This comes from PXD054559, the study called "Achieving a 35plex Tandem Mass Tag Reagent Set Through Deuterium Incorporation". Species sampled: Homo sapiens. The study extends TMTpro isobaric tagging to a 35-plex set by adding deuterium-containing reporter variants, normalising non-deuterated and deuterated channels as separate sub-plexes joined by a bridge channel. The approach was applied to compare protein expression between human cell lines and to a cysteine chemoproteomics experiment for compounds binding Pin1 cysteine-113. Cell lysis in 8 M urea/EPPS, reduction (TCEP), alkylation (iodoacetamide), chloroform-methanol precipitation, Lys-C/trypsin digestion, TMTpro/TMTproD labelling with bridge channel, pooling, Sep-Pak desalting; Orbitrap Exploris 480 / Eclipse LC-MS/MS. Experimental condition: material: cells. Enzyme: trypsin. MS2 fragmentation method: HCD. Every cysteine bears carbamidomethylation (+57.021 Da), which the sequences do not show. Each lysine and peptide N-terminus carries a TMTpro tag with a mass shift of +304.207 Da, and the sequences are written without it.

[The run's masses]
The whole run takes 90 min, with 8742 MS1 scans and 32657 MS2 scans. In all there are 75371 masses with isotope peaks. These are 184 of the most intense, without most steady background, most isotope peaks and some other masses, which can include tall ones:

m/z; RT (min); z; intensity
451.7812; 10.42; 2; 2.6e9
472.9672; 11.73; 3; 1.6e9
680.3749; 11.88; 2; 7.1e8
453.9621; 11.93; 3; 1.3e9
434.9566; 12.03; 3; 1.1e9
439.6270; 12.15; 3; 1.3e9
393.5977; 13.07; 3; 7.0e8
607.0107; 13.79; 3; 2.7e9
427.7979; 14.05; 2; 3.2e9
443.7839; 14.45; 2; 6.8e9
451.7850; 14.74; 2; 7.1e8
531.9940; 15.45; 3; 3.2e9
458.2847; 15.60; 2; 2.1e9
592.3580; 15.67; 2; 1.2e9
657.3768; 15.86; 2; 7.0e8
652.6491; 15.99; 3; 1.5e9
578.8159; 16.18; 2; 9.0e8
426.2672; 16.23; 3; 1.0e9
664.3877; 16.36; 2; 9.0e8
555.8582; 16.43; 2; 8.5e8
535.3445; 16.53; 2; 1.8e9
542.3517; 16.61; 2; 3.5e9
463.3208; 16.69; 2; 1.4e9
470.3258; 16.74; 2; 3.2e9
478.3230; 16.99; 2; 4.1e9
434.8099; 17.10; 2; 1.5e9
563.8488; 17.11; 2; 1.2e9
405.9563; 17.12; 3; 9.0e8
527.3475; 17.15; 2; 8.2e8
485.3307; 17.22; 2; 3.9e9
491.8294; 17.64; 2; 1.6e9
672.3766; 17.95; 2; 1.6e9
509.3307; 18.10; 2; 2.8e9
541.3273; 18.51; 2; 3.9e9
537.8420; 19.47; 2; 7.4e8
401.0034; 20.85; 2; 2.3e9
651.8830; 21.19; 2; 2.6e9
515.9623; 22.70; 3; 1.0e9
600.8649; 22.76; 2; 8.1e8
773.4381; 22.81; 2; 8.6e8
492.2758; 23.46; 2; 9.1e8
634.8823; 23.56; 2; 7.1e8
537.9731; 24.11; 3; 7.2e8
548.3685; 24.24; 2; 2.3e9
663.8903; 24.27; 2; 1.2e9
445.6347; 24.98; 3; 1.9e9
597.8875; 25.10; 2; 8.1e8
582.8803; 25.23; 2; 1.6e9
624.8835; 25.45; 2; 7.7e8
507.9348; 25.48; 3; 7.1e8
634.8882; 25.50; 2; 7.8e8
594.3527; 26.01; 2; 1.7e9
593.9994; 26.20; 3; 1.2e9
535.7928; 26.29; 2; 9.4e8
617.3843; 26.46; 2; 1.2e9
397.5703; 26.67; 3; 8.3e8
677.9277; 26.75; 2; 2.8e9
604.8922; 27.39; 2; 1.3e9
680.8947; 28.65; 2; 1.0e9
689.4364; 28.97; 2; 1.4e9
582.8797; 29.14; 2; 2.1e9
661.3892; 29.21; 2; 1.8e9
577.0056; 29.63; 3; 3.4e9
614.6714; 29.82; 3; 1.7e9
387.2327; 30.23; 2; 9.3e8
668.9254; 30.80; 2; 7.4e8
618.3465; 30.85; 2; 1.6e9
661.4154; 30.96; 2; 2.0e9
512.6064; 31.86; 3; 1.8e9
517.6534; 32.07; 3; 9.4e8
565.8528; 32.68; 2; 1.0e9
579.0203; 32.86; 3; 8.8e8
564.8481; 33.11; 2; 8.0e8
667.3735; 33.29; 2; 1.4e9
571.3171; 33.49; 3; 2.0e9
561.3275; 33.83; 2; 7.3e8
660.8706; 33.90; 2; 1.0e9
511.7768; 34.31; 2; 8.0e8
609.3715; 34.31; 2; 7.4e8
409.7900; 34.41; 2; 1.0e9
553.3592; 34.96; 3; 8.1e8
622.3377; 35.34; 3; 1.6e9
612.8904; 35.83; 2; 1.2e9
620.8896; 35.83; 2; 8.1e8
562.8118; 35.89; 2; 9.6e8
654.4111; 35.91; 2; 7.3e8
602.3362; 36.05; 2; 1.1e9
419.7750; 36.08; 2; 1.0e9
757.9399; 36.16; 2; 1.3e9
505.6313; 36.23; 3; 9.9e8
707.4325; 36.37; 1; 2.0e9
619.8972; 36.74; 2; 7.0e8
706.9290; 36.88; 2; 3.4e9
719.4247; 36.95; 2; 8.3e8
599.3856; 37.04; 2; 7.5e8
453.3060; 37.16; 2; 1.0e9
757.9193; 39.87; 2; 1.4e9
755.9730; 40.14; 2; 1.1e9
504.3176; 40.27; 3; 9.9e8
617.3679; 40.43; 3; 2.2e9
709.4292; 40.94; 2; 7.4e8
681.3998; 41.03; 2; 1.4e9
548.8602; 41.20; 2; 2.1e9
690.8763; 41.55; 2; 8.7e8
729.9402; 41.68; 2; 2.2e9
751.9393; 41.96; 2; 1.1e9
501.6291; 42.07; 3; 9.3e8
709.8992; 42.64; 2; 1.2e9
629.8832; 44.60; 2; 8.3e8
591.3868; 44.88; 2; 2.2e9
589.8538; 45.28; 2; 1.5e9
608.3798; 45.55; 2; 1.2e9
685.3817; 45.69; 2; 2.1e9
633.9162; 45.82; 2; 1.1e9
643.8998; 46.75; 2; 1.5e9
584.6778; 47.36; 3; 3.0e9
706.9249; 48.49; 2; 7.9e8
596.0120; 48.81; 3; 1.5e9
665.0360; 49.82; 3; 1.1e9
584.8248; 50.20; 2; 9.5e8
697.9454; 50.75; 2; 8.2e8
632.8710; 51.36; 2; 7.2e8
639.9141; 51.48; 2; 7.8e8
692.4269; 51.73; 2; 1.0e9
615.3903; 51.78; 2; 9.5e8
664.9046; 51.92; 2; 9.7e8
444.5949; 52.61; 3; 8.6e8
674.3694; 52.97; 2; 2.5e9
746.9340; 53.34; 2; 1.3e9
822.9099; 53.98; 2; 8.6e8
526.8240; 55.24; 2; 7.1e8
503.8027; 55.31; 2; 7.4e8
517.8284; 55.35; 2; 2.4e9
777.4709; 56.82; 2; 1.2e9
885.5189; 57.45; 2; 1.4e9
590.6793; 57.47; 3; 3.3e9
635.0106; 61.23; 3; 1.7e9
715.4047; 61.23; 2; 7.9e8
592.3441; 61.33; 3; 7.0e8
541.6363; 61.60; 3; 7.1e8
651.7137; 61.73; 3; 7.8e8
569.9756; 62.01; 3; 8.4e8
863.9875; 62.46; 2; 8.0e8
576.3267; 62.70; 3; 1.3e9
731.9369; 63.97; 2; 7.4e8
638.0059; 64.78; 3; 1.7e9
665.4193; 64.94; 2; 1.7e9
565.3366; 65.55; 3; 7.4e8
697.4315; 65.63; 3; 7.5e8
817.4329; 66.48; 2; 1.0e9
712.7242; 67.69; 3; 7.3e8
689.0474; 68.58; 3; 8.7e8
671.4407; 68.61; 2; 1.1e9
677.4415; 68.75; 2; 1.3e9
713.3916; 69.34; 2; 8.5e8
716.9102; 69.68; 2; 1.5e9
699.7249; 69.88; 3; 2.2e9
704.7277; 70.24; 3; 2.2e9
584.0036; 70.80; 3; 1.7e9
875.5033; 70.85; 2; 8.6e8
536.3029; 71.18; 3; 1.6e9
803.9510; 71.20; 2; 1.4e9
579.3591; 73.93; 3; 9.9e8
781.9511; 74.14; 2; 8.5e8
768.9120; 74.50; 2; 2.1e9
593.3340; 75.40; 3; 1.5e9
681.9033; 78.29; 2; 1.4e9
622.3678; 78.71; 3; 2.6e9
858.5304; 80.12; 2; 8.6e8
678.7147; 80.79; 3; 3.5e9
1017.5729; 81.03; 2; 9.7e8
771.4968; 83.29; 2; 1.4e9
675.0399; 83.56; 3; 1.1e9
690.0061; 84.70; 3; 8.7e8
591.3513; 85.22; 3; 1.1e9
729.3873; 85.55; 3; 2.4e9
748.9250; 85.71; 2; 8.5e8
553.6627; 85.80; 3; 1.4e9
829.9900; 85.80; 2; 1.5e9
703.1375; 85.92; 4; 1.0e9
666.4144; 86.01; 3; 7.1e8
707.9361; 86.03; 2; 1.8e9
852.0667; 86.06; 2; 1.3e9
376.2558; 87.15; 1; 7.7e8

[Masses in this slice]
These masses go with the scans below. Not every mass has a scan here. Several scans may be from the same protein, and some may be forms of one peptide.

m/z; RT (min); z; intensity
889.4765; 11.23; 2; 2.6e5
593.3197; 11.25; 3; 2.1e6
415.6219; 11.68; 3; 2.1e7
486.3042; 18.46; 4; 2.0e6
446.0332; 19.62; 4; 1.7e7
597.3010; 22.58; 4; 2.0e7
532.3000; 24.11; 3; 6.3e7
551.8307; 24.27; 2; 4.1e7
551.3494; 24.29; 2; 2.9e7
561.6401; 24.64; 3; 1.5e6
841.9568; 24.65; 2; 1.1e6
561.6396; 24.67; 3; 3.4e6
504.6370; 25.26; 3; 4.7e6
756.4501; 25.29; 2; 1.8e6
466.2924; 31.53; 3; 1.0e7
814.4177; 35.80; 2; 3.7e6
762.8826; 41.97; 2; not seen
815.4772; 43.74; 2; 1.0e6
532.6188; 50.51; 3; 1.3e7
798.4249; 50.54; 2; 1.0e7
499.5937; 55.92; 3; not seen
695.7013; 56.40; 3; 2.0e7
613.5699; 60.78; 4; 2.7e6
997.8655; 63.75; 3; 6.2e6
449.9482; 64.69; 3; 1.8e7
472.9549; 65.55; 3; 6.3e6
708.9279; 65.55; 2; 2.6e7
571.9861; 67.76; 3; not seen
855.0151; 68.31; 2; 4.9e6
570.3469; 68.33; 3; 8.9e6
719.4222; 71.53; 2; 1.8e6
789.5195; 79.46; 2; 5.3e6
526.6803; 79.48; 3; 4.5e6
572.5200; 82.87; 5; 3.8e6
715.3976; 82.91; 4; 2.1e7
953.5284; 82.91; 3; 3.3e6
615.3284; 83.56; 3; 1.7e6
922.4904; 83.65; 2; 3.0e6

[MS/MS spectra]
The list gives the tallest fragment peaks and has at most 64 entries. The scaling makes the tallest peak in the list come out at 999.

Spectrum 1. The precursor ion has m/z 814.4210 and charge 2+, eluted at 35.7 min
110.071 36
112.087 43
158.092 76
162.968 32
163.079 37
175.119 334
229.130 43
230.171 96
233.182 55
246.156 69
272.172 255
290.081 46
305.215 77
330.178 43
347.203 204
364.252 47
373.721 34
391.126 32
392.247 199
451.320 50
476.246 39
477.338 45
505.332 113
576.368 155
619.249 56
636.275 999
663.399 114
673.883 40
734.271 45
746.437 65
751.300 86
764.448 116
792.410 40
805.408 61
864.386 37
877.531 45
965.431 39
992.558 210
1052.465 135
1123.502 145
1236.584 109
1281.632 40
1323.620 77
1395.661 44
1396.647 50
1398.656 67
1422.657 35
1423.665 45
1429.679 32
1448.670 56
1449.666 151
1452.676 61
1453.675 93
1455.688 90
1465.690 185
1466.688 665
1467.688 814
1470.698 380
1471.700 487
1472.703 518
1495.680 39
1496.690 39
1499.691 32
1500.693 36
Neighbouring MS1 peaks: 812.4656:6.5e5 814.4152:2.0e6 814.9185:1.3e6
Ions assigned: 175.119 y1, 246.156 y2, 347.203 y3, 476.246 y4, 636.275 y5, 751.300 y6, 864.386 y7, 965.431 y8, 1052.465 y9, 1123.502 y10, 1236.584 y11, 392.247 b1, 505.332 b2, 576.368 b3, 663.399 b4, 764.448 b5, 877.531 b6, 992.558 b7, 1281.632 b9, 158.092 y1-NH3, 229.130 y2-NH3, 330.178 y3-NH3, 619.249 y5-NH3, 734.271 y6-NH3, 746.437 b5-H2O, 364.252 a1, 477.338 a2, 805.408 prec-H2O^2+, 290.081 CE internal, 391.126 CET internal, 112.087 imm(R-NH3), 305.215 cleaved tag
Suggested sequence: SLASTLDCETAR
Match confidence: very strong
Source protein: Spindle and kinetochore-associated protein 3 (SKA3, Q8IX90)

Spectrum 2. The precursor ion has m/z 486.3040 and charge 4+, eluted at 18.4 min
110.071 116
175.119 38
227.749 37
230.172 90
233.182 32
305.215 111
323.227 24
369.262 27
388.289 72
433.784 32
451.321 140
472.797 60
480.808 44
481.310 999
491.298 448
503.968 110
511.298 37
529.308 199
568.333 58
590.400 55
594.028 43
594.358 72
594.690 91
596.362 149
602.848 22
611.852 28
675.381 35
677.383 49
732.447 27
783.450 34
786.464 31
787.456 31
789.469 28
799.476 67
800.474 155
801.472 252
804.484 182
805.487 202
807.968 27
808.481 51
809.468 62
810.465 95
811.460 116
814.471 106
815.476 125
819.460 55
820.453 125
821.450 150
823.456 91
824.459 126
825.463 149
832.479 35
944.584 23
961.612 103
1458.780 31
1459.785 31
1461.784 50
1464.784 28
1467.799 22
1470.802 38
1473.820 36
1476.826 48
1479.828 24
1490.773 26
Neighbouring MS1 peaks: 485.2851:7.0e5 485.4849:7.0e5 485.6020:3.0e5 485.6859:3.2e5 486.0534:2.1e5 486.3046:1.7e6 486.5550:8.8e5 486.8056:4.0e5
Ions assigned: 451.321 y1, 961.612 y6, 481.310 y6^2+, 369.262 b1^2+, 433.784 b2^2+, 491.298 b3^2+, 568.333 b5^2+, 611.852 b6^2+, 590.400 y2-NH3, 944.584 y6-NH3, 472.797 y6-NH3^2+, 602.848 b6-H2O^2+, 511.298 PGSLR internal, 305.215 cleaved tag
Suggested sequence: KEDPGSLRK
Match confidence: very strong
Source protein: G protein-regulated inducer of neurite outgrowth 1 (GPRIN1, Q7Z2K8)

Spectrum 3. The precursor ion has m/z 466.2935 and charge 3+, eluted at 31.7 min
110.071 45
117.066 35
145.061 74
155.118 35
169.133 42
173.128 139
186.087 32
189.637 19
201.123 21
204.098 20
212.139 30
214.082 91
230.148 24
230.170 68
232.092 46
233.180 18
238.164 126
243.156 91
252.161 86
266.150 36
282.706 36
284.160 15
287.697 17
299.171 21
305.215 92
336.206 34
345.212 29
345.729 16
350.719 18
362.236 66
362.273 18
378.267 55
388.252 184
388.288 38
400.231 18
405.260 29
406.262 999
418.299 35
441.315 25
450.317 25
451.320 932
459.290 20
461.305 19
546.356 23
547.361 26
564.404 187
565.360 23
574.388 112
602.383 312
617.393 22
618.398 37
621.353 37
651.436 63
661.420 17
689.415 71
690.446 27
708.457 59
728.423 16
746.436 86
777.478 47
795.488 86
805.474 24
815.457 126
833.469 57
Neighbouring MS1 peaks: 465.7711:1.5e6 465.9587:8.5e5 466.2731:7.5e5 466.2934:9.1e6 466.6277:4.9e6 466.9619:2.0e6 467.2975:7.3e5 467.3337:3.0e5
Ions assigned: 451.320 y1, 564.404 y2, 282.706 y2^2+, 651.436 y3, 708.457 y4, 795.488 y5, 406.262 b1, 602.383 b3, 689.415 b4, 746.436 b5, 833.469 b6, 690.446 y4-H2O, 345.729 y4-H2O^2+, 777.478 y5-H2O, 728.423 b5-H2O, 815.457 b6-H2O, 378.267 a1, 574.388 a3, 661.420 a4, 805.474 a6, 117.066 SG-CO internal, 145.061 SG internal, 173.128 SL-CO internal, 201.123 SL internal, 214.082 SGS-H2O internal, 232.092 SGS internal, 266.150 PVS-H2O internal, 284.160 PVS internal, 305.215 cleaved tag
Suggested sequence: TPVSGSLK
Match confidence: very strong
Source protein: THO complex subunit 2 (THOC2, Q8NI27)

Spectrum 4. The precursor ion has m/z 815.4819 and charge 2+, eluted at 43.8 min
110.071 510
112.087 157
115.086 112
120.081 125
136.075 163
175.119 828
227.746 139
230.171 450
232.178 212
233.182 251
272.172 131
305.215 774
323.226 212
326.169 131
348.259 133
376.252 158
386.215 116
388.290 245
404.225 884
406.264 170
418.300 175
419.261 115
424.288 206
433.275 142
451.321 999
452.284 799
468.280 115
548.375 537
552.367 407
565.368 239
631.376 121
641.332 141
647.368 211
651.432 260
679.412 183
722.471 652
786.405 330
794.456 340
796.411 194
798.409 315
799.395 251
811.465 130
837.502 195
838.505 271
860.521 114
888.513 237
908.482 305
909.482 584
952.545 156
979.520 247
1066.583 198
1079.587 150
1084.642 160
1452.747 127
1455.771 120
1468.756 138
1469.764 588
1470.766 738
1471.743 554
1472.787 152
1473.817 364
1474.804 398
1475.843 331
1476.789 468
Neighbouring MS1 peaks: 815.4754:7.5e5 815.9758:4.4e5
Ions assigned: 451.321 y1, 552.367 y2, 651.432 y3, 722.471 y4, 837.502 y5, 419.261 y5^2+, 452.284 b1, 565.368 b2, 679.412 b3, 908.482 b5, 979.520 b6, 424.288 a1, 120.081 imm(F), 305.215 cleaved tag
Suggested sequence: FINNN(+0.98)AVTK
Match confidence: strong
Source protein: Cullin-1 (CUL1, Q13616)

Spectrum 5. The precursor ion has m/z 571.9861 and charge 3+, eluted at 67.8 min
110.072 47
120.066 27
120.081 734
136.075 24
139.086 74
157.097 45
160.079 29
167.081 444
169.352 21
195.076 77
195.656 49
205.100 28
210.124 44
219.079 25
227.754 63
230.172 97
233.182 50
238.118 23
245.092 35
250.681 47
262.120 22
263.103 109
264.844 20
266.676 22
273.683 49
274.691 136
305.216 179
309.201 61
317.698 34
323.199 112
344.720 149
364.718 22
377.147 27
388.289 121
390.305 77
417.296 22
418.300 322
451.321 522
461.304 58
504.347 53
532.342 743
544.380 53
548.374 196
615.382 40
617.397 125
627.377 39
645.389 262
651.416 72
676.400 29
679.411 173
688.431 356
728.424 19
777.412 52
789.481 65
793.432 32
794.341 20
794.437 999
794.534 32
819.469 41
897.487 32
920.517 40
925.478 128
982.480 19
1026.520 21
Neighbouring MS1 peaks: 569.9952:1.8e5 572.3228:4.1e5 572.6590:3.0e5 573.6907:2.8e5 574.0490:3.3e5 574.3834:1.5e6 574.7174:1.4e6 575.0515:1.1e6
Ions assigned: 451.321 y1, 548.374 y2, 274.691 y2^2+, 617.397 y3, 309.201 y3^2+, 688.431 y4, 344.720 y4^2+, 789.481 y5, 920.517 y6, 418.300 b1, 532.342 b2, 679.411 b3, 794.437 b4, 925.478 b5, 1026.520 b6, 777.412 b4-NH3, 390.305 a1, 504.347 a2, 651.416 a3, 897.487 a5, 139.086 S(-18.01)P-CO internal, 167.081 S(-18.01)P internal, 238.118 AS(-18.01)P internal, 262.120 NF internal, 263.103 FD internal, 377.147 NFD internal, 120.081 imm(F), 305.216 cleaved tag
Suggested sequence: LNFDMTAS(-18.01)PK
Match confidence: strong
Source protein: MYND-type zinc finger-containing chromatin reader ZMYND8 (ZMYND8, Q9ULU4)

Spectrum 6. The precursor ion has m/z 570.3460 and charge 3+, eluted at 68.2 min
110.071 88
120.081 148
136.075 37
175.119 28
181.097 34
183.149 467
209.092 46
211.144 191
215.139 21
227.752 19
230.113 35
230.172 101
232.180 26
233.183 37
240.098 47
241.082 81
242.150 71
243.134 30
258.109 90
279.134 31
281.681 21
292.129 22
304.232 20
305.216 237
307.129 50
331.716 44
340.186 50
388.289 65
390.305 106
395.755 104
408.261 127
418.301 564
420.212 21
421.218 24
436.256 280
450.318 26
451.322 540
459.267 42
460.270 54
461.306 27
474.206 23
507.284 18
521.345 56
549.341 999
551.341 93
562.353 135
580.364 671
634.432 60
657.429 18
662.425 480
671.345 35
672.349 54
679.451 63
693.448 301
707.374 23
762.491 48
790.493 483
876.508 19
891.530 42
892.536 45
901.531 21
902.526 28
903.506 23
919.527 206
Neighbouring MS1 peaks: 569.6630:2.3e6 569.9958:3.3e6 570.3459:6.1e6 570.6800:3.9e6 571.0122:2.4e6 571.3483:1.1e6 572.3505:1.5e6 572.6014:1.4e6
Ions assigned: 451.322 y1, 580.364 y2, 693.448 y3, 395.755 y4^2+, 418.301 b1, 549.341 b2, 662.425 b3, 919.527 b5, 562.353 y2-H2O, 281.681 y2-H2O^2+, 902.526 y5-NH3, 390.305 a1, 521.345 a2, 634.432 a3, 891.530 a5, 183.149 PL-CO internal, 211.144 PL internal, 215.139 LE-CO internal, 230.113 QE-CO internal, 240.098 QE-H2O internal, 242.150 LQ internal, 243.134 LE internal, 258.109 QE internal, 340.186 EPL internal, 305.216 cleaved tag, 892.536 a5 isotope
Suggested sequence: LMLQEPLEK
Match confidence: very strong
Source protein: Cytochrome c oxidase assembly protein COX19 (COX19, Q49B96)

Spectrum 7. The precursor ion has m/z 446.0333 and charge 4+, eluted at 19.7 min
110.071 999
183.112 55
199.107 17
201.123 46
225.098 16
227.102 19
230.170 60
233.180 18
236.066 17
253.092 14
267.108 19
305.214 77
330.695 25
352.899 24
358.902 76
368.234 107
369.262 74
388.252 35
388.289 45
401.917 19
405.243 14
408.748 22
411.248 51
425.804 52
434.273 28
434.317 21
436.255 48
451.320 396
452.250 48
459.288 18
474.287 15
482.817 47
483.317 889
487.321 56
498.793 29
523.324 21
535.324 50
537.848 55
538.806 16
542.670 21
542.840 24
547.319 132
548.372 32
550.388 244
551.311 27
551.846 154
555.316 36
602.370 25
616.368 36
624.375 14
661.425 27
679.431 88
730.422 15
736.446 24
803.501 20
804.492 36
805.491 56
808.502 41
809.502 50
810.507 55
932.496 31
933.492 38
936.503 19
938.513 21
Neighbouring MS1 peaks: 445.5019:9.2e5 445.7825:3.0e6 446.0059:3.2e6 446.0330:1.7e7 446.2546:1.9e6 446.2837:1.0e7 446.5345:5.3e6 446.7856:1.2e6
Ions assigned: 451.320 y1, 550.388 y2, 679.431 y3, 408.748 y4^2+, 369.262 b1^2+, 425.804 b2^2+, 483.317 b3^2+, 551.846 b4^2+, 368.234 b4^3+, 616.368 b5^2+, 411.248 b5^3+, 661.425 y3-H2O, 542.840 b4-H2O^2+, 225.098 DH-CO internal, 253.092 DH internal, 267.108 HE internal, 110.071 imm(H), 305.214 cleaved tag
Suggested sequence: KLDHEVK
Match confidence: very strong
Source protein: Biogenesis of lysosome-related organelles complex 1 subunit 1 (BLOC1S1, P78537)

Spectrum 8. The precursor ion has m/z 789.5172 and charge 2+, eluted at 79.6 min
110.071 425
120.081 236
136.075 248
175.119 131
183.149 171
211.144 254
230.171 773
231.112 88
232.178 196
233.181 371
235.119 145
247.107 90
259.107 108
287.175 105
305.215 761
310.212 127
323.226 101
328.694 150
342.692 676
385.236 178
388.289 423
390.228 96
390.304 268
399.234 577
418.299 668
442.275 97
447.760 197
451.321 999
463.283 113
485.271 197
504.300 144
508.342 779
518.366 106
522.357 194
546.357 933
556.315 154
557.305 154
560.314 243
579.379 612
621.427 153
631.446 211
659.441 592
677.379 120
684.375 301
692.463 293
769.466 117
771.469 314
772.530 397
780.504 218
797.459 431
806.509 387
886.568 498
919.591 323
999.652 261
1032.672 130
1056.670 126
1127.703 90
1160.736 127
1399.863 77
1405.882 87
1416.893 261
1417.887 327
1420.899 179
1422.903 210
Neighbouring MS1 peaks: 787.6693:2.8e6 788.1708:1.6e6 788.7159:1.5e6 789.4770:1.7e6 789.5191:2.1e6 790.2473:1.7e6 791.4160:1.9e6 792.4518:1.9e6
Ions assigned: 451.321 y1, 522.357 y2, 579.379 y3, 692.463 y4, 806.509 y5, 919.591 y6, 1032.672 y7, 1160.736 y8, 418.299 b1, 546.357 b2, 659.441 b3, 772.530 b4, 886.568 b5, 999.652 b6, 1056.670 b7, 1127.703 b8, 390.304 a1, 518.366 a2, 631.446 a3, 780.504 prec-H2O^2+, 305.215 cleaved tag
Suggested sequence: LQILNLGAK
Match confidence: very strong
Source protein: AP-3 complex subunit beta-1 (AP3B1, O00203)

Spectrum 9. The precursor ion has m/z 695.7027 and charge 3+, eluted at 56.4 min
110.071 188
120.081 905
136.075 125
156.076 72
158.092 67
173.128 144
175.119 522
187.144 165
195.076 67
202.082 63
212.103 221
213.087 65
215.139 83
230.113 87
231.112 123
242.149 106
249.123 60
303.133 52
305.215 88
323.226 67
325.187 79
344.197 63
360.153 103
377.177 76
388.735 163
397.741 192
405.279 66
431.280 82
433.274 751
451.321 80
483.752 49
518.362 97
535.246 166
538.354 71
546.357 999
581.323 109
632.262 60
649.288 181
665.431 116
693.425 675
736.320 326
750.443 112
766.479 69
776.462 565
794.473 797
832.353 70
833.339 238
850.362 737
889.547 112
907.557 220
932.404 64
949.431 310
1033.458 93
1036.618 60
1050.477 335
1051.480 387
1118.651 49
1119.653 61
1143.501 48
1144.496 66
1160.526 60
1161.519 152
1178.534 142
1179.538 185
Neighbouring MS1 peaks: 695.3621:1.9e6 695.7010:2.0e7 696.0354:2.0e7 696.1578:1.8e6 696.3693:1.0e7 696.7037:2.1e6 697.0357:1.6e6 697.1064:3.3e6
Ions assigned: 175.119 y1, 377.177 y3, 535.246 y5, 649.288 y6, 736.320 y7, 850.362 y8, 949.431 y9, 1050.477 y10, 1178.534 y11, 433.274 b1, 546.357 b2, 693.425 b3, 794.473 b4, 907.557 b5, 158.092 y1-NH3, 360.153 y3-NH3, 632.262 y6-NH3, 832.353 y8-H2O, 833.339 y8-NH3, 932.404 y9-NH3, 1033.458 y10-NH3, 1160.526 y11-H2O, 1161.519 y11-NH3, 776.462 b4-H2O, 889.547 b5-H2O, 1118.651 b7-H2O, 405.279 a1, 518.362 a2, 665.431 a3, 766.479 a4, 187.144 TL-CO internal, 202.082 NS internal, 212.103 QT-H2O internal, 215.139 TL internal, 230.113 QT internal, 231.112 FT-H2O internal, 242.149 LQ internal, 249.123 FT internal, 120.081 imm(F), 305.215 cleaved tag, 1051.480 y10 isotope, 1119.653 b7-H2O isotope, 1179.538 y11 isotope
Suggested sequence: QLFTLQTVNSNGTSDR
Match confidence: very strong
Source protein: Ubiquitin carboxyl-terminal hydrolase 11 (USP11, P51784)

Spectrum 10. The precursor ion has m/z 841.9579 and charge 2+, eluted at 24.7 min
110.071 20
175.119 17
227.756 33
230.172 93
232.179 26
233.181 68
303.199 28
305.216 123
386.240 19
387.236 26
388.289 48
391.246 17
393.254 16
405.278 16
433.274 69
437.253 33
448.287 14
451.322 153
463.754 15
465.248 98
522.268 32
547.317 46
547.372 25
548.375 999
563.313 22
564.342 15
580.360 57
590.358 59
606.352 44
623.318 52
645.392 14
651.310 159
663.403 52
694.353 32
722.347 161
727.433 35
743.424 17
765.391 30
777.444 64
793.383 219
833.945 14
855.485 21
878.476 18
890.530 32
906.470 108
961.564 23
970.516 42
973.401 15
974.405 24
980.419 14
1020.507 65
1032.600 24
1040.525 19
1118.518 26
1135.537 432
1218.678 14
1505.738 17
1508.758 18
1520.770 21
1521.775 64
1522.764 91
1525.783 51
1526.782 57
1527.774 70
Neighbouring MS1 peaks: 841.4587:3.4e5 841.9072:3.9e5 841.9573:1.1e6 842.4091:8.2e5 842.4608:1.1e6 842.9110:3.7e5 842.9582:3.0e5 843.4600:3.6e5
Ions assigned: 451.322 y1, 548.375 y2, 663.403 y3, 777.444 y4, 890.530 y5, 961.564 y6, 1032.600 y7, 1218.678 y9, 465.248 b1, 522.268 b2, 651.310 b3, 722.347 b4, 793.383 b5, 906.470 b6, 1020.507 b7, 1135.537 b8, 645.392 y3-H2O, 1118.518 b8-NH3, 437.253 a1, 623.318 a3, 694.353 a4, 765.391 a5, 878.476 a6, 305.216 cleaved tag
Suggested sequence: CGEAALNDPK
Match confidence: very strong
Source protein: Cullin-1 (CUL1, Q13616)

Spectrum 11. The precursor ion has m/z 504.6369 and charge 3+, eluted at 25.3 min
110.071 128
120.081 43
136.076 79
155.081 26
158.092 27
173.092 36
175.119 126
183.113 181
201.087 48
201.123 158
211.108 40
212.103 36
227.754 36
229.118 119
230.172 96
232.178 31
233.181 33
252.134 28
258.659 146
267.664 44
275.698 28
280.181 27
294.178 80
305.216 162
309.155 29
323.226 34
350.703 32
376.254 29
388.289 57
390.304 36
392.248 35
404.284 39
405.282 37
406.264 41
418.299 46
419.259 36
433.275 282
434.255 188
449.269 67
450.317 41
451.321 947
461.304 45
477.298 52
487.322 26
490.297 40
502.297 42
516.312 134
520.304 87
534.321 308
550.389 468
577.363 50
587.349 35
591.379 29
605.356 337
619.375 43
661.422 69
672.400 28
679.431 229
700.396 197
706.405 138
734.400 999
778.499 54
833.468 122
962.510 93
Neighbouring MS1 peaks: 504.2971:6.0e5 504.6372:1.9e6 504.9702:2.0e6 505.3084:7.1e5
Ions assigned: 451.321 y1, 550.389 y2, 275.698 y2^2+, 679.431 y3, 778.499 y4, 433.275 b1, 534.321 b2, 605.356 b3, 734.400 b4, 833.468 b5, 962.510 b6, 661.422 y3-H2O, 516.312 b2-H2O, 587.349 b3-H2O, 405.282 a1, 577.363 a3, 706.405 a4, 155.081 TA-H2O internal, 173.092 TA internal, 201.087 AE internal, 201.123 EV-CO internal, 211.108 EV-H2O internal, 229.118 EV internal, 305.216 cleaved tag
Suggested sequence: QTAEVEVK
Match confidence: very strong
Source protein: Intermembrane lipid transfer protein VPS13A (VPS13A, Q96RL7)

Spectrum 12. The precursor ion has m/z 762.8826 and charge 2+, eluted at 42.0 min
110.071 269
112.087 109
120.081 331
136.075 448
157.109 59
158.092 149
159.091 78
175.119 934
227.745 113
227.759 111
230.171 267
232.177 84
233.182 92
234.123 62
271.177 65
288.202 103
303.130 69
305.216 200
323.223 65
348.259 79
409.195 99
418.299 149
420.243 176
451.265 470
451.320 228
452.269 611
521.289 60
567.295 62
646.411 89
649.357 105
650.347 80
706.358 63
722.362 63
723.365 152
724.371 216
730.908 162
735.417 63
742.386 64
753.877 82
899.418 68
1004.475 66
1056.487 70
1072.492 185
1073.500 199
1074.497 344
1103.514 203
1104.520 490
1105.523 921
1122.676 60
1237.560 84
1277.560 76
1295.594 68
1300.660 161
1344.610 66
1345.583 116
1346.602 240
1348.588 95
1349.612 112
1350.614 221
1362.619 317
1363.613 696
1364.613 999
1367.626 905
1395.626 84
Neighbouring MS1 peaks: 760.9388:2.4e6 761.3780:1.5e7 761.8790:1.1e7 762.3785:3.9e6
Ions assigned: nothing assigned
Suggested sequence: no confident match

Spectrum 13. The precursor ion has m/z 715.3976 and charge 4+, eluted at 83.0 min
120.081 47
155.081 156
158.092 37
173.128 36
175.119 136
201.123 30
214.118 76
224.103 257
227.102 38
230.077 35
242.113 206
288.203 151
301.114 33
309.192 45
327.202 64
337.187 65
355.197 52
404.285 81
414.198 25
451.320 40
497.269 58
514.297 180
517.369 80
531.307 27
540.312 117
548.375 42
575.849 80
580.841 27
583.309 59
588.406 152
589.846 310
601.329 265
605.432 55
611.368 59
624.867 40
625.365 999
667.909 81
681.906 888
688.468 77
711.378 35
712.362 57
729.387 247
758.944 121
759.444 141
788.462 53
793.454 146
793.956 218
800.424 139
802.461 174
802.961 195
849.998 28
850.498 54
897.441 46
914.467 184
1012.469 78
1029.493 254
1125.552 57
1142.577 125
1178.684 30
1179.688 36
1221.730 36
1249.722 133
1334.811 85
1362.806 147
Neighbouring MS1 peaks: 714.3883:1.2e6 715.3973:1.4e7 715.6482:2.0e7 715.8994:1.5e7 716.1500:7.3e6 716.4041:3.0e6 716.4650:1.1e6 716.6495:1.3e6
Ions assigned: 175.119 y1, 288.203 y2, 514.297 y4, 601.329 y5, 729.387 y6, 800.424 y7, 914.467 y8, 1029.493 y9, 1142.577 y10, 540.312 b7^2+, 1178.684 b8, 589.846 b8^2+, 1249.722 b9, 625.365 b9^2+, 1362.806 b10, 681.906 b10^2+, 758.944 b12^2+, 802.461 b13^2+, 158.092 y1-NH3, 497.269 y4-NH3, 711.378 y6-H2O, 712.362 y6-NH3, 897.441 y8-NH3, 1012.469 y9-NH3, 1125.552 y10-NH3, 531.307 b7-H2O^2+, 580.841 b8-H2O^2+, 793.454 b13-H2O^2+, 849.998 b14-H2O^2+, 1221.730 a9, 1334.811 a10, 155.081 PG internal, 173.128 LS-CO internal, 201.123 LS internal, 224.103 PGS-H2O internal, 227.102 PE internal, 230.077 DN internal, 242.113 PGS internal, 301.114 DNA internal, 355.197 LPGS internal, 414.198 LDNA internal, 583.309 PGSILD internal, 759.444 b12^2+ isotope, 793.956 b13-H2O^2+ isotope, 802.961 b13^2+ isotope, 850.498 b14-H2O^2+ isotope, 1179.688 b8 isotope
Suggested sequence: GRPYTLSVALPGSILDNAQSPELR
Match confidence: very strong
Source protein: 28S rRNA (uridine-N(3))-methyltransferase (SPOUT1, Q5T280)

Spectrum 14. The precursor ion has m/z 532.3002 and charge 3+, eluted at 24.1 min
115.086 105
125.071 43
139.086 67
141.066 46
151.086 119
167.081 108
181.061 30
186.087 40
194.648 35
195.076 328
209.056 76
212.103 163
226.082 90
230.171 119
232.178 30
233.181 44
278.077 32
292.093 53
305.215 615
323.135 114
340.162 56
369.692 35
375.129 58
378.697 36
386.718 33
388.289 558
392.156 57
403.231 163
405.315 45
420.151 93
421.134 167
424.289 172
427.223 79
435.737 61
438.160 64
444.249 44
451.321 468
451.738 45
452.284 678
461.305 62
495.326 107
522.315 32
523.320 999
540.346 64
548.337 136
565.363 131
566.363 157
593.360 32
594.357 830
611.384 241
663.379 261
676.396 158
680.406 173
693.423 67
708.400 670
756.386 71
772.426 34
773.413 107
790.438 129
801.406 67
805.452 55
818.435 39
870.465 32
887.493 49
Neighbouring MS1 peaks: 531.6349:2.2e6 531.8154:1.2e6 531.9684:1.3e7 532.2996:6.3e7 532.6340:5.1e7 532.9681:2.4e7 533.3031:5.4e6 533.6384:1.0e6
Ions assigned: nothing assigned
Suggested sequence: no reliable match

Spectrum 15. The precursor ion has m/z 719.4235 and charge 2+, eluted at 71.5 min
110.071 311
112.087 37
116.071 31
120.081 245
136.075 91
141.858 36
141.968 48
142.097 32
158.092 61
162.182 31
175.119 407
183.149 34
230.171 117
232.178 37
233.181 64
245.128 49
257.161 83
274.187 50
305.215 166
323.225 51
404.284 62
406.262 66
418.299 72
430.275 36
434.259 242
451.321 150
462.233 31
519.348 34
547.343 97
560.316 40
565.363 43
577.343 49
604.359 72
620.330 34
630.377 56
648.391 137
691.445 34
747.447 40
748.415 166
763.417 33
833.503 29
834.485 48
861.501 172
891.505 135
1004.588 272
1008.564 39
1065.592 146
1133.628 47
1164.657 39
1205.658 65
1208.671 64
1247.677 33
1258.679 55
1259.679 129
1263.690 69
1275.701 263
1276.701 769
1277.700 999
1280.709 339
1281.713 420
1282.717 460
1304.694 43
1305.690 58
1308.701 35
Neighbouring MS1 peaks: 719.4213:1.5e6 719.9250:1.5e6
Ions assigned: 175.119 y1, 274.187 y2, 430.275 y4, 577.343 y5, 747.447 y7, 834.485 y8, 891.505 y9, 1004.588 y10, 434.259 b1, 547.343 b2, 604.359 b3, 748.415 b5, 861.501 b6, 1008.564 b7, 1065.592 b8, 1164.657 b9, 158.092 y1-NH3, 257.161 y2-NH3, 560.316 y5-NH3, 406.262 a1, 519.348 a2, 833.503 a6, 112.087 imm(R-NH3), 120.081 imm(F), 305.215 cleaved tag
Suggested sequence: ELGSGLFGVVR
Match confidence: very strong
Source protein: Tyrosine-protein kinase Tec (TEC, P42680)

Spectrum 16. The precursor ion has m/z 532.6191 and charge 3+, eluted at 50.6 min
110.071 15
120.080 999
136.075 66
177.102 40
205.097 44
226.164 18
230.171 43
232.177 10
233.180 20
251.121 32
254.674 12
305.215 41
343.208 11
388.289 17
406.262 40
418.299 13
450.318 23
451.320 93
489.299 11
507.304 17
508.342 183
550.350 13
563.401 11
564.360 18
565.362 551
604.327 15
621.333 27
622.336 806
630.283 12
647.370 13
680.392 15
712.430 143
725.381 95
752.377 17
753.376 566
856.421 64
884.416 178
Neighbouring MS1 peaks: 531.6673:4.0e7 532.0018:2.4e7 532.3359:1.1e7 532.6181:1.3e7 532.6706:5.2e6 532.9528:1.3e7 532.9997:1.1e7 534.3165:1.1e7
Ions assigned: 451.320 y1, 226.164 y1^2+, 508.342 y2, 254.674 y2^2+, 565.362 y3, 712.430 y4, 406.262 b1, 622.336 b3, 753.376 b4, 884.416 b5, 489.299 b2-H2O, 604.327 b3-H2O, 725.381 a4, 856.421 a5, 177.102 FG-CO internal, 205.097 FG internal, 120.080 imm(F), 305.215 cleaved tag
Suggested sequence: TTDMMFGGK
Match confidence: very strong
Source protein: Adenosylhomocysteinase 3 (AHCYL2, Q96HN2)

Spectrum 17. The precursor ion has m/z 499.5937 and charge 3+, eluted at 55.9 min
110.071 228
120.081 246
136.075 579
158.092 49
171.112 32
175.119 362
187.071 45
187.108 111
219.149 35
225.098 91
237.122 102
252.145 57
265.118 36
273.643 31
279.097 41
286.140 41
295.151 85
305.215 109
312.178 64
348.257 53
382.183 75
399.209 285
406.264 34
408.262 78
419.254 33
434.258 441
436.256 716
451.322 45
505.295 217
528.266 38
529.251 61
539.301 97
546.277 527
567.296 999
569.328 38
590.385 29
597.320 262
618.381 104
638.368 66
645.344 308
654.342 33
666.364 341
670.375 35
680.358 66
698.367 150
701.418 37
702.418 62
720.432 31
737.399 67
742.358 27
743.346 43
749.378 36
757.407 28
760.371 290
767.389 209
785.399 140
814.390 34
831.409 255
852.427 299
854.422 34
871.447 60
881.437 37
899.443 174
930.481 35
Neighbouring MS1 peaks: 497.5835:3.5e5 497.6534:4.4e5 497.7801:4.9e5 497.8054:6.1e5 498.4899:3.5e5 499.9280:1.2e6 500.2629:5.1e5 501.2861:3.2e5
Ions assigned: 175.119 y1, 312.178 y2, 399.209 y3, 546.277 y4, 273.643 y4^2+, 645.344 y5, 760.371 y6, 831.409 y7, 930.481 y8, 436.256 b1, 567.296 b2, 666.364 b3, 737.399 b4, 852.427 b5, 158.092 y1-NH3, 295.151 y2-NH3, 382.183 y3-NH3, 528.266 y4-H2O, 529.251 y4-NH3, 742.358 y6-H2O, 743.346 y6-NH3, 814.390 y7-NH3, 408.262 a1, 539.301 a2, 638.368 a3, 171.112 VA internal, 187.071 AD internal, 225.098 SH internal, 286.140 VAD internal, 110.071 imm(H), 120.081 imm(F), 305.215 cleaved tag
Suggested sequence: MMVADVFSHR
Match confidence: very strong
Source protein: Ubiquitin carboxyl-terminal hydrolase 11 (USP11, P51784)

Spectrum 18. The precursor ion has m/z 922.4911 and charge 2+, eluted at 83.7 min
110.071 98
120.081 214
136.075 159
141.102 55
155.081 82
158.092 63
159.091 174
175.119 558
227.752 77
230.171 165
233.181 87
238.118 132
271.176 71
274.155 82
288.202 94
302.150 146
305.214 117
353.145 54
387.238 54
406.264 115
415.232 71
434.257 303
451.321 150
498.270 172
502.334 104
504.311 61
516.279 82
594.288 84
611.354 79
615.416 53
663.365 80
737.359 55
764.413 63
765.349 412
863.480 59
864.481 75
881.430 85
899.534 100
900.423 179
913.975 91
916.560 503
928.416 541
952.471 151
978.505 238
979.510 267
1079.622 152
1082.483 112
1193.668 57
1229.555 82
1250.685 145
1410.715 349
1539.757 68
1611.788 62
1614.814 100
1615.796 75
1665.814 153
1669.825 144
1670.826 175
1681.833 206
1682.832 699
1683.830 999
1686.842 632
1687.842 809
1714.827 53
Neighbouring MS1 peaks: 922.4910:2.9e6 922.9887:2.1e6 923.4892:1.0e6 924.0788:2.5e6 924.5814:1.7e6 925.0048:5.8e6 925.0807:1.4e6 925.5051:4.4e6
Ions assigned: 175.119 y1, 288.202 y2, 502.334 y4, 615.416 y5, 916.560 y8, 1079.622 y9, 1193.668 y10, 1250.685 y11, 1410.715 y12, 434.257 b1, 594.288 b2, 765.349 b4, 928.416 b5, 1082.483 b7, 1229.555 b8, 158.092 y1-NH3, 271.176 y2-NH3, 899.534 y8-NH3, 1539.757 b11-NH3, 406.264 a1, 737.359 a4, 900.423 a5, 913.975 prec-NH3^2+, 302.150 PGF internal, 415.232 PGFL internal, 516.279 PGFLT internal, 120.081 imm(F), 136.075 imm(Y), 305.214 cleaved tag
Suggested sequence: ECGNYPGFLTILR
Match confidence: very strong
Source protein: THO complex subunit 2 (THOC2, Q8NI27)

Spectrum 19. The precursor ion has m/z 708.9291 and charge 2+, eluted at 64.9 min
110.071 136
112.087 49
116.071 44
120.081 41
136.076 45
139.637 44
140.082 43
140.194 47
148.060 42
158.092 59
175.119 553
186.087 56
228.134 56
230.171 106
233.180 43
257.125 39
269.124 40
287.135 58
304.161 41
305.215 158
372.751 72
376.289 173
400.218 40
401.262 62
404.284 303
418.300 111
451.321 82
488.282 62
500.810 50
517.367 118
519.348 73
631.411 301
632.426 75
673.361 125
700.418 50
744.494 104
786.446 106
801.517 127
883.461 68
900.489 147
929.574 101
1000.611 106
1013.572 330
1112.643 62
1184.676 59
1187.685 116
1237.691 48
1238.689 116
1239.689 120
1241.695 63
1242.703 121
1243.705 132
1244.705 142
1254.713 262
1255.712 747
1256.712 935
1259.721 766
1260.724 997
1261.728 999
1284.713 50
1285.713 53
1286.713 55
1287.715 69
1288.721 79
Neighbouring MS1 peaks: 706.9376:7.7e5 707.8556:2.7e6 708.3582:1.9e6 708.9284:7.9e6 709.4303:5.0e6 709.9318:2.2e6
Ions assigned: 175.119 y1, 304.161 y2, 488.282 y4, 673.361 y6, 786.446 y7, 900.489 y8, 1013.572 y9, 404.284 b1, 517.367 b2, 631.411 b3, 744.494 b4, 801.517 b5, 929.574 b6, 1000.611 b7, 158.092 y1-NH3, 287.135 y2-NH3, 400.218 y3-NH3, 883.461 y8-NH3, 376.289 a1, 700.418 prec-NH3^2+, 257.125 GQA internal, 112.087 imm(R-NH3), 305.215 cleaved tag
Suggested sequence: VLNLGQALER
Match confidence: very strong
Source protein: THO complex subunit 2 (THOC2, Q8NI27)

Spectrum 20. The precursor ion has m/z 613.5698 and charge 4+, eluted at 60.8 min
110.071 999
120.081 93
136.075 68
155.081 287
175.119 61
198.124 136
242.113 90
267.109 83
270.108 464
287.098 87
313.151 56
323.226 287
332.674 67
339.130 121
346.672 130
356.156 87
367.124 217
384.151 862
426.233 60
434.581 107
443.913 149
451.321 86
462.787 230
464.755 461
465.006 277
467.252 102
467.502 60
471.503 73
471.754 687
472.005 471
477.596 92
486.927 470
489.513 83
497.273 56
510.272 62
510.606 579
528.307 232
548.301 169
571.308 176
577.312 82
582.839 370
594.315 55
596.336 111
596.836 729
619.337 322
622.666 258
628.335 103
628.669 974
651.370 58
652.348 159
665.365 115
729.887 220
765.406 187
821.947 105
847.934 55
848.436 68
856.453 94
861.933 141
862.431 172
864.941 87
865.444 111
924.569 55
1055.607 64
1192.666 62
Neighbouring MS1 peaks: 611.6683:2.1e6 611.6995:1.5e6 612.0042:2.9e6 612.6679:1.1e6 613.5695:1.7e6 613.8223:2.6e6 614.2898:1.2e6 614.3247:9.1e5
Ions assigned: nothing assigned
Suggested sequence: no peptide assigned

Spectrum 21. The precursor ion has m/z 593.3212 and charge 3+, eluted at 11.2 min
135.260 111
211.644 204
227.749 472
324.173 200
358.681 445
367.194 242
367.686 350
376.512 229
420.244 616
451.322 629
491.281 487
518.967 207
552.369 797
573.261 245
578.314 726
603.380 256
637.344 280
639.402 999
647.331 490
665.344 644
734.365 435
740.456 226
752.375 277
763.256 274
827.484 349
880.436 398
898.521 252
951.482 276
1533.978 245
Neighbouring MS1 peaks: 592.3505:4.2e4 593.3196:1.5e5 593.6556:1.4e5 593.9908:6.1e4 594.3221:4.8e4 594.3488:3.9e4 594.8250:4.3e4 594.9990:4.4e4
Ions assigned: 451.322 y1, 552.369 y2, 639.402 y3, 740.456 y4, 827.484 y5, 898.521 y6, 420.244 b1, 491.281 b2, 578.314 b3, 665.344 b4, 752.375 b5, 880.436 b6, 951.482 b7, 647.331 b4-H2O, 734.365 b5-H2O
Suggested sequence: N(+0.98)ASSSQASTSTK
Match confidence: very strong
Source protein: Melanoma-associated antigen B2 (MAGEB2, O15479)

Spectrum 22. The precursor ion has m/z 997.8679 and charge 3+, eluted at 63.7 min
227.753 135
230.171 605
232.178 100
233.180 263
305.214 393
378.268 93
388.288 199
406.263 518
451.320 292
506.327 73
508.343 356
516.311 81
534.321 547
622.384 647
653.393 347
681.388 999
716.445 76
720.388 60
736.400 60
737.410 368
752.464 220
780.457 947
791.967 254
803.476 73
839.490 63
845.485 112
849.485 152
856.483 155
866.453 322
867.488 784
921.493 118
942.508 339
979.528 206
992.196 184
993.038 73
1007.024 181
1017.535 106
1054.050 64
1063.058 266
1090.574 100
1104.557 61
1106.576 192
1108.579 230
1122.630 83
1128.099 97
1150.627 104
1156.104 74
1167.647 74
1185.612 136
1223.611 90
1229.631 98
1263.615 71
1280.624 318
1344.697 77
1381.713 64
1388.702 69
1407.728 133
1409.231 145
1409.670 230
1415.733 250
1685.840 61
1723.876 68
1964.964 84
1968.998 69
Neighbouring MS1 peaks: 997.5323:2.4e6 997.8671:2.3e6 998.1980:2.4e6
Ions assigned: 451.320 y1, 508.343 y2, 622.384 y3, 737.410 y4, 866.453 y5, 979.528 y6, 1108.579 y7, 1223.611 y8, 1280.624 y9, 1409.670 y10, 921.493 y11^2+, 1063.058 y13^2+, 1106.576 y14^2+, 1156.104 y15^2+, 1229.631 y16^2+, 406.263 b1, 534.321 b2, 681.388 b3, 780.457 b4, 867.488 b5, 1150.627 b7, 791.967 b8^2+, 856.483 b9^2+, 942.508 b11^2+, 1007.024 b12^2+, 1128.099 b14^2+, 1185.612 b15^2+, 720.388 y4-NH3, 1090.574 y7-H2O, 1263.615 y9-NH3, 1054.050 y13-H2O^2+, 516.311 b2-H2O, 849.485 b5-H2O, 378.268 a1, 506.327 a2, 653.393 a3, 752.464 a4, 839.490 a5, 1122.630 a7, 992.196 prec-NH3^3+, 716.445 PWK internal, 803.476 SPWK internal, 845.485 PWKE internal, 1017.535 PWKEGD internal, 305.214 cleaved tag
Suggested sequence: TQFVSPWKEGDELEDNGK
Match confidence: very strong
Source protein: AP-3 complex subunit beta-1 (AP3B1, O00203)

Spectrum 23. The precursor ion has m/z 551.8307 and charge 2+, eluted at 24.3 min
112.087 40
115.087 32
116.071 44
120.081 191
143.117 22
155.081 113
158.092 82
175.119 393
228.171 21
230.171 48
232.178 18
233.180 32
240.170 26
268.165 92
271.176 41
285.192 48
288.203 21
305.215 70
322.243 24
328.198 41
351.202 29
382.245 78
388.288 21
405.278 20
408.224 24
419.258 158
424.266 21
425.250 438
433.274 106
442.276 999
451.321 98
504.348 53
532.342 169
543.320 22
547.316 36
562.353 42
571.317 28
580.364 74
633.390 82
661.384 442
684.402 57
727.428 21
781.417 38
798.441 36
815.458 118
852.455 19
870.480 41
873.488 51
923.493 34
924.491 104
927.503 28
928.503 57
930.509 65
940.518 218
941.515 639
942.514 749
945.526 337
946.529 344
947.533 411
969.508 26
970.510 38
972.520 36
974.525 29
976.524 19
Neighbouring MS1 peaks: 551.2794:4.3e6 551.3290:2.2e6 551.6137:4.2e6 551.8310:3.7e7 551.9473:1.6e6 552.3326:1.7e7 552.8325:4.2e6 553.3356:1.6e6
Ions assigned: 175.119 y1, 288.203 y2, 442.276 y4, 571.317 y5, 684.402 y6, 419.258 b1, 532.342 b2, 661.384 b3, 815.458 b5, 158.092 y1-NH3, 271.176 y2-NH3, 328.198 y3-NH3, 424.266 y4-H2O, 425.250 y4-NH3, 504.348 a2, 633.390 a3, 543.320 prec-NH3^2+, 155.081 PG internal, 268.165 PGL internal, 112.087 imm(R-NH3), 305.215 cleaved tag
Suggested sequence: NLEPGLR
Match confidence: very strong
Source protein: 28S rRNA (uridine-N(3))-methyltransferase (SPOUT1, Q5T280)

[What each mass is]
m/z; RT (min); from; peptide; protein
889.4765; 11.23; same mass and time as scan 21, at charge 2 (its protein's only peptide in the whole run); N(+0.98)ASSSQASTSTK; MAGEB2 (rests on one peptide)
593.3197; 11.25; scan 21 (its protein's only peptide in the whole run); N(+0.98)ASSSQASTSTK; MAGEB2 (rests on one peptide)
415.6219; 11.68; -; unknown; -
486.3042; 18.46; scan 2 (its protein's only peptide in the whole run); KEDPGSLRK; GPRIN1 (rests on one peptide)
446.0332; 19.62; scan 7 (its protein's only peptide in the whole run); KLDHEVK; BLOC1S1 (rests on one peptide)
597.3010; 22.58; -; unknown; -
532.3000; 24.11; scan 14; unknown; -
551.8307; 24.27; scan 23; NLEPGLR; SPOUT1
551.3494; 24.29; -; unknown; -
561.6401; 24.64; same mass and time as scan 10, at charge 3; CGEAALNDPK; CUL1
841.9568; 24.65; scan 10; CGEAALNDPK; CUL1
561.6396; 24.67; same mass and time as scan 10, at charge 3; CGEAALNDPK; CUL1
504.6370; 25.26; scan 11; QTAEVEVK; VPS13A
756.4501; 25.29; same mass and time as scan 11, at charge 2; QTAEVEVK; VPS13A
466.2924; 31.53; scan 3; TPVSGSLK; THOC2
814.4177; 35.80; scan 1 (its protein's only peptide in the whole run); SLASTLDCETAR; SKA3 (rests on one peptide)
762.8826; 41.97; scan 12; unknown; -
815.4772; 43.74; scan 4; FINNN(+0.98)AVTK; CUL1
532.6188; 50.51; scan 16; TTDMMFGGK; AHCYL2
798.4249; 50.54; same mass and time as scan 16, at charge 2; TTDMMFGGK; AHCYL2
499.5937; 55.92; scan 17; MMVADVFSHR; USP11
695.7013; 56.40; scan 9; QLFTLQTVNSNGTSDR; USP11
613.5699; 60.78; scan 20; unknown; -
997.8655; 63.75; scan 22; TQFVSPWKEGDELEDNGK; AP3B1
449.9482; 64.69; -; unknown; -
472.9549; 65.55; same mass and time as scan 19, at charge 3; VLNLGQALER; THOC2
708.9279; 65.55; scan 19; VLNLGQALER; THOC2
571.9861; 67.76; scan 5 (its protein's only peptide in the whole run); LNFDMTAS(-18.01)PK; ZMYND8 (rests on one peptide)
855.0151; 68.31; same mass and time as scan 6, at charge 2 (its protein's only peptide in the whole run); LMLQEPLEK; COX19 (rests on one peptide)
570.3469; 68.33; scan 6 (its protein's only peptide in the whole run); LMLQEPLEK; COX19 (rests on one peptide)
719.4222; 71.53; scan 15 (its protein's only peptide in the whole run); ELGSGLFGVVR; TEC (rests on one peptide)
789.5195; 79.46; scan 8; LQILNLGAK; AP3B1
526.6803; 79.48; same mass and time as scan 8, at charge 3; LQILNLGAK; AP3B1
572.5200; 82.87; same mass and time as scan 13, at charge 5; GRPYTLSVALPGSILDNAQSPELR; SPOUT1
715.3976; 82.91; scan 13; GRPYTLSVALPGSILDNAQSPELR; SPOUT1
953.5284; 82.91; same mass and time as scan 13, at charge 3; GRPYTLSVALPGSILDNAQSPELR; SPOUT1
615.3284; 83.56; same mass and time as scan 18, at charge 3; ECGNYPGFLTILR; THOC2
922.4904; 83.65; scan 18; ECGNYPGFLTILR; THOC2

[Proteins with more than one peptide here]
- Scans 3, 18 and 19: 3 peptides of THO complex subunit 2 (THOC2, Q8NI27). These scans cover residues 1063-1075, 1137-1146 and 1385-1392 of its 1593 residues.
- Scans 4 and 10: 2 peptides of Cullin-1 (CUL1, Q13616). These scans cover residues 355-364 and 402-410 of its 776 residues.
- Scans 8 and 22: 2 peptides of AP-3 complex subunit beta-1 (AP3B1, O00203). These scans cover residues 254-271 and 534-542 of its 1094 residues.
- Scans 9 and 17: 2 peptides of Ubiquitin carboxyl-terminal hydrolase 11 (USP11, P51784). These scans cover residues 540-549 and 715-730 of its 963 residues.
- Scans 13 and 23: 2 peptides of 28S rRNA (uridine-N(3))-methyltransferase (SPOUT1, Q5T280). These scans cover residues 70-93 and 220-226 of its 376 residues.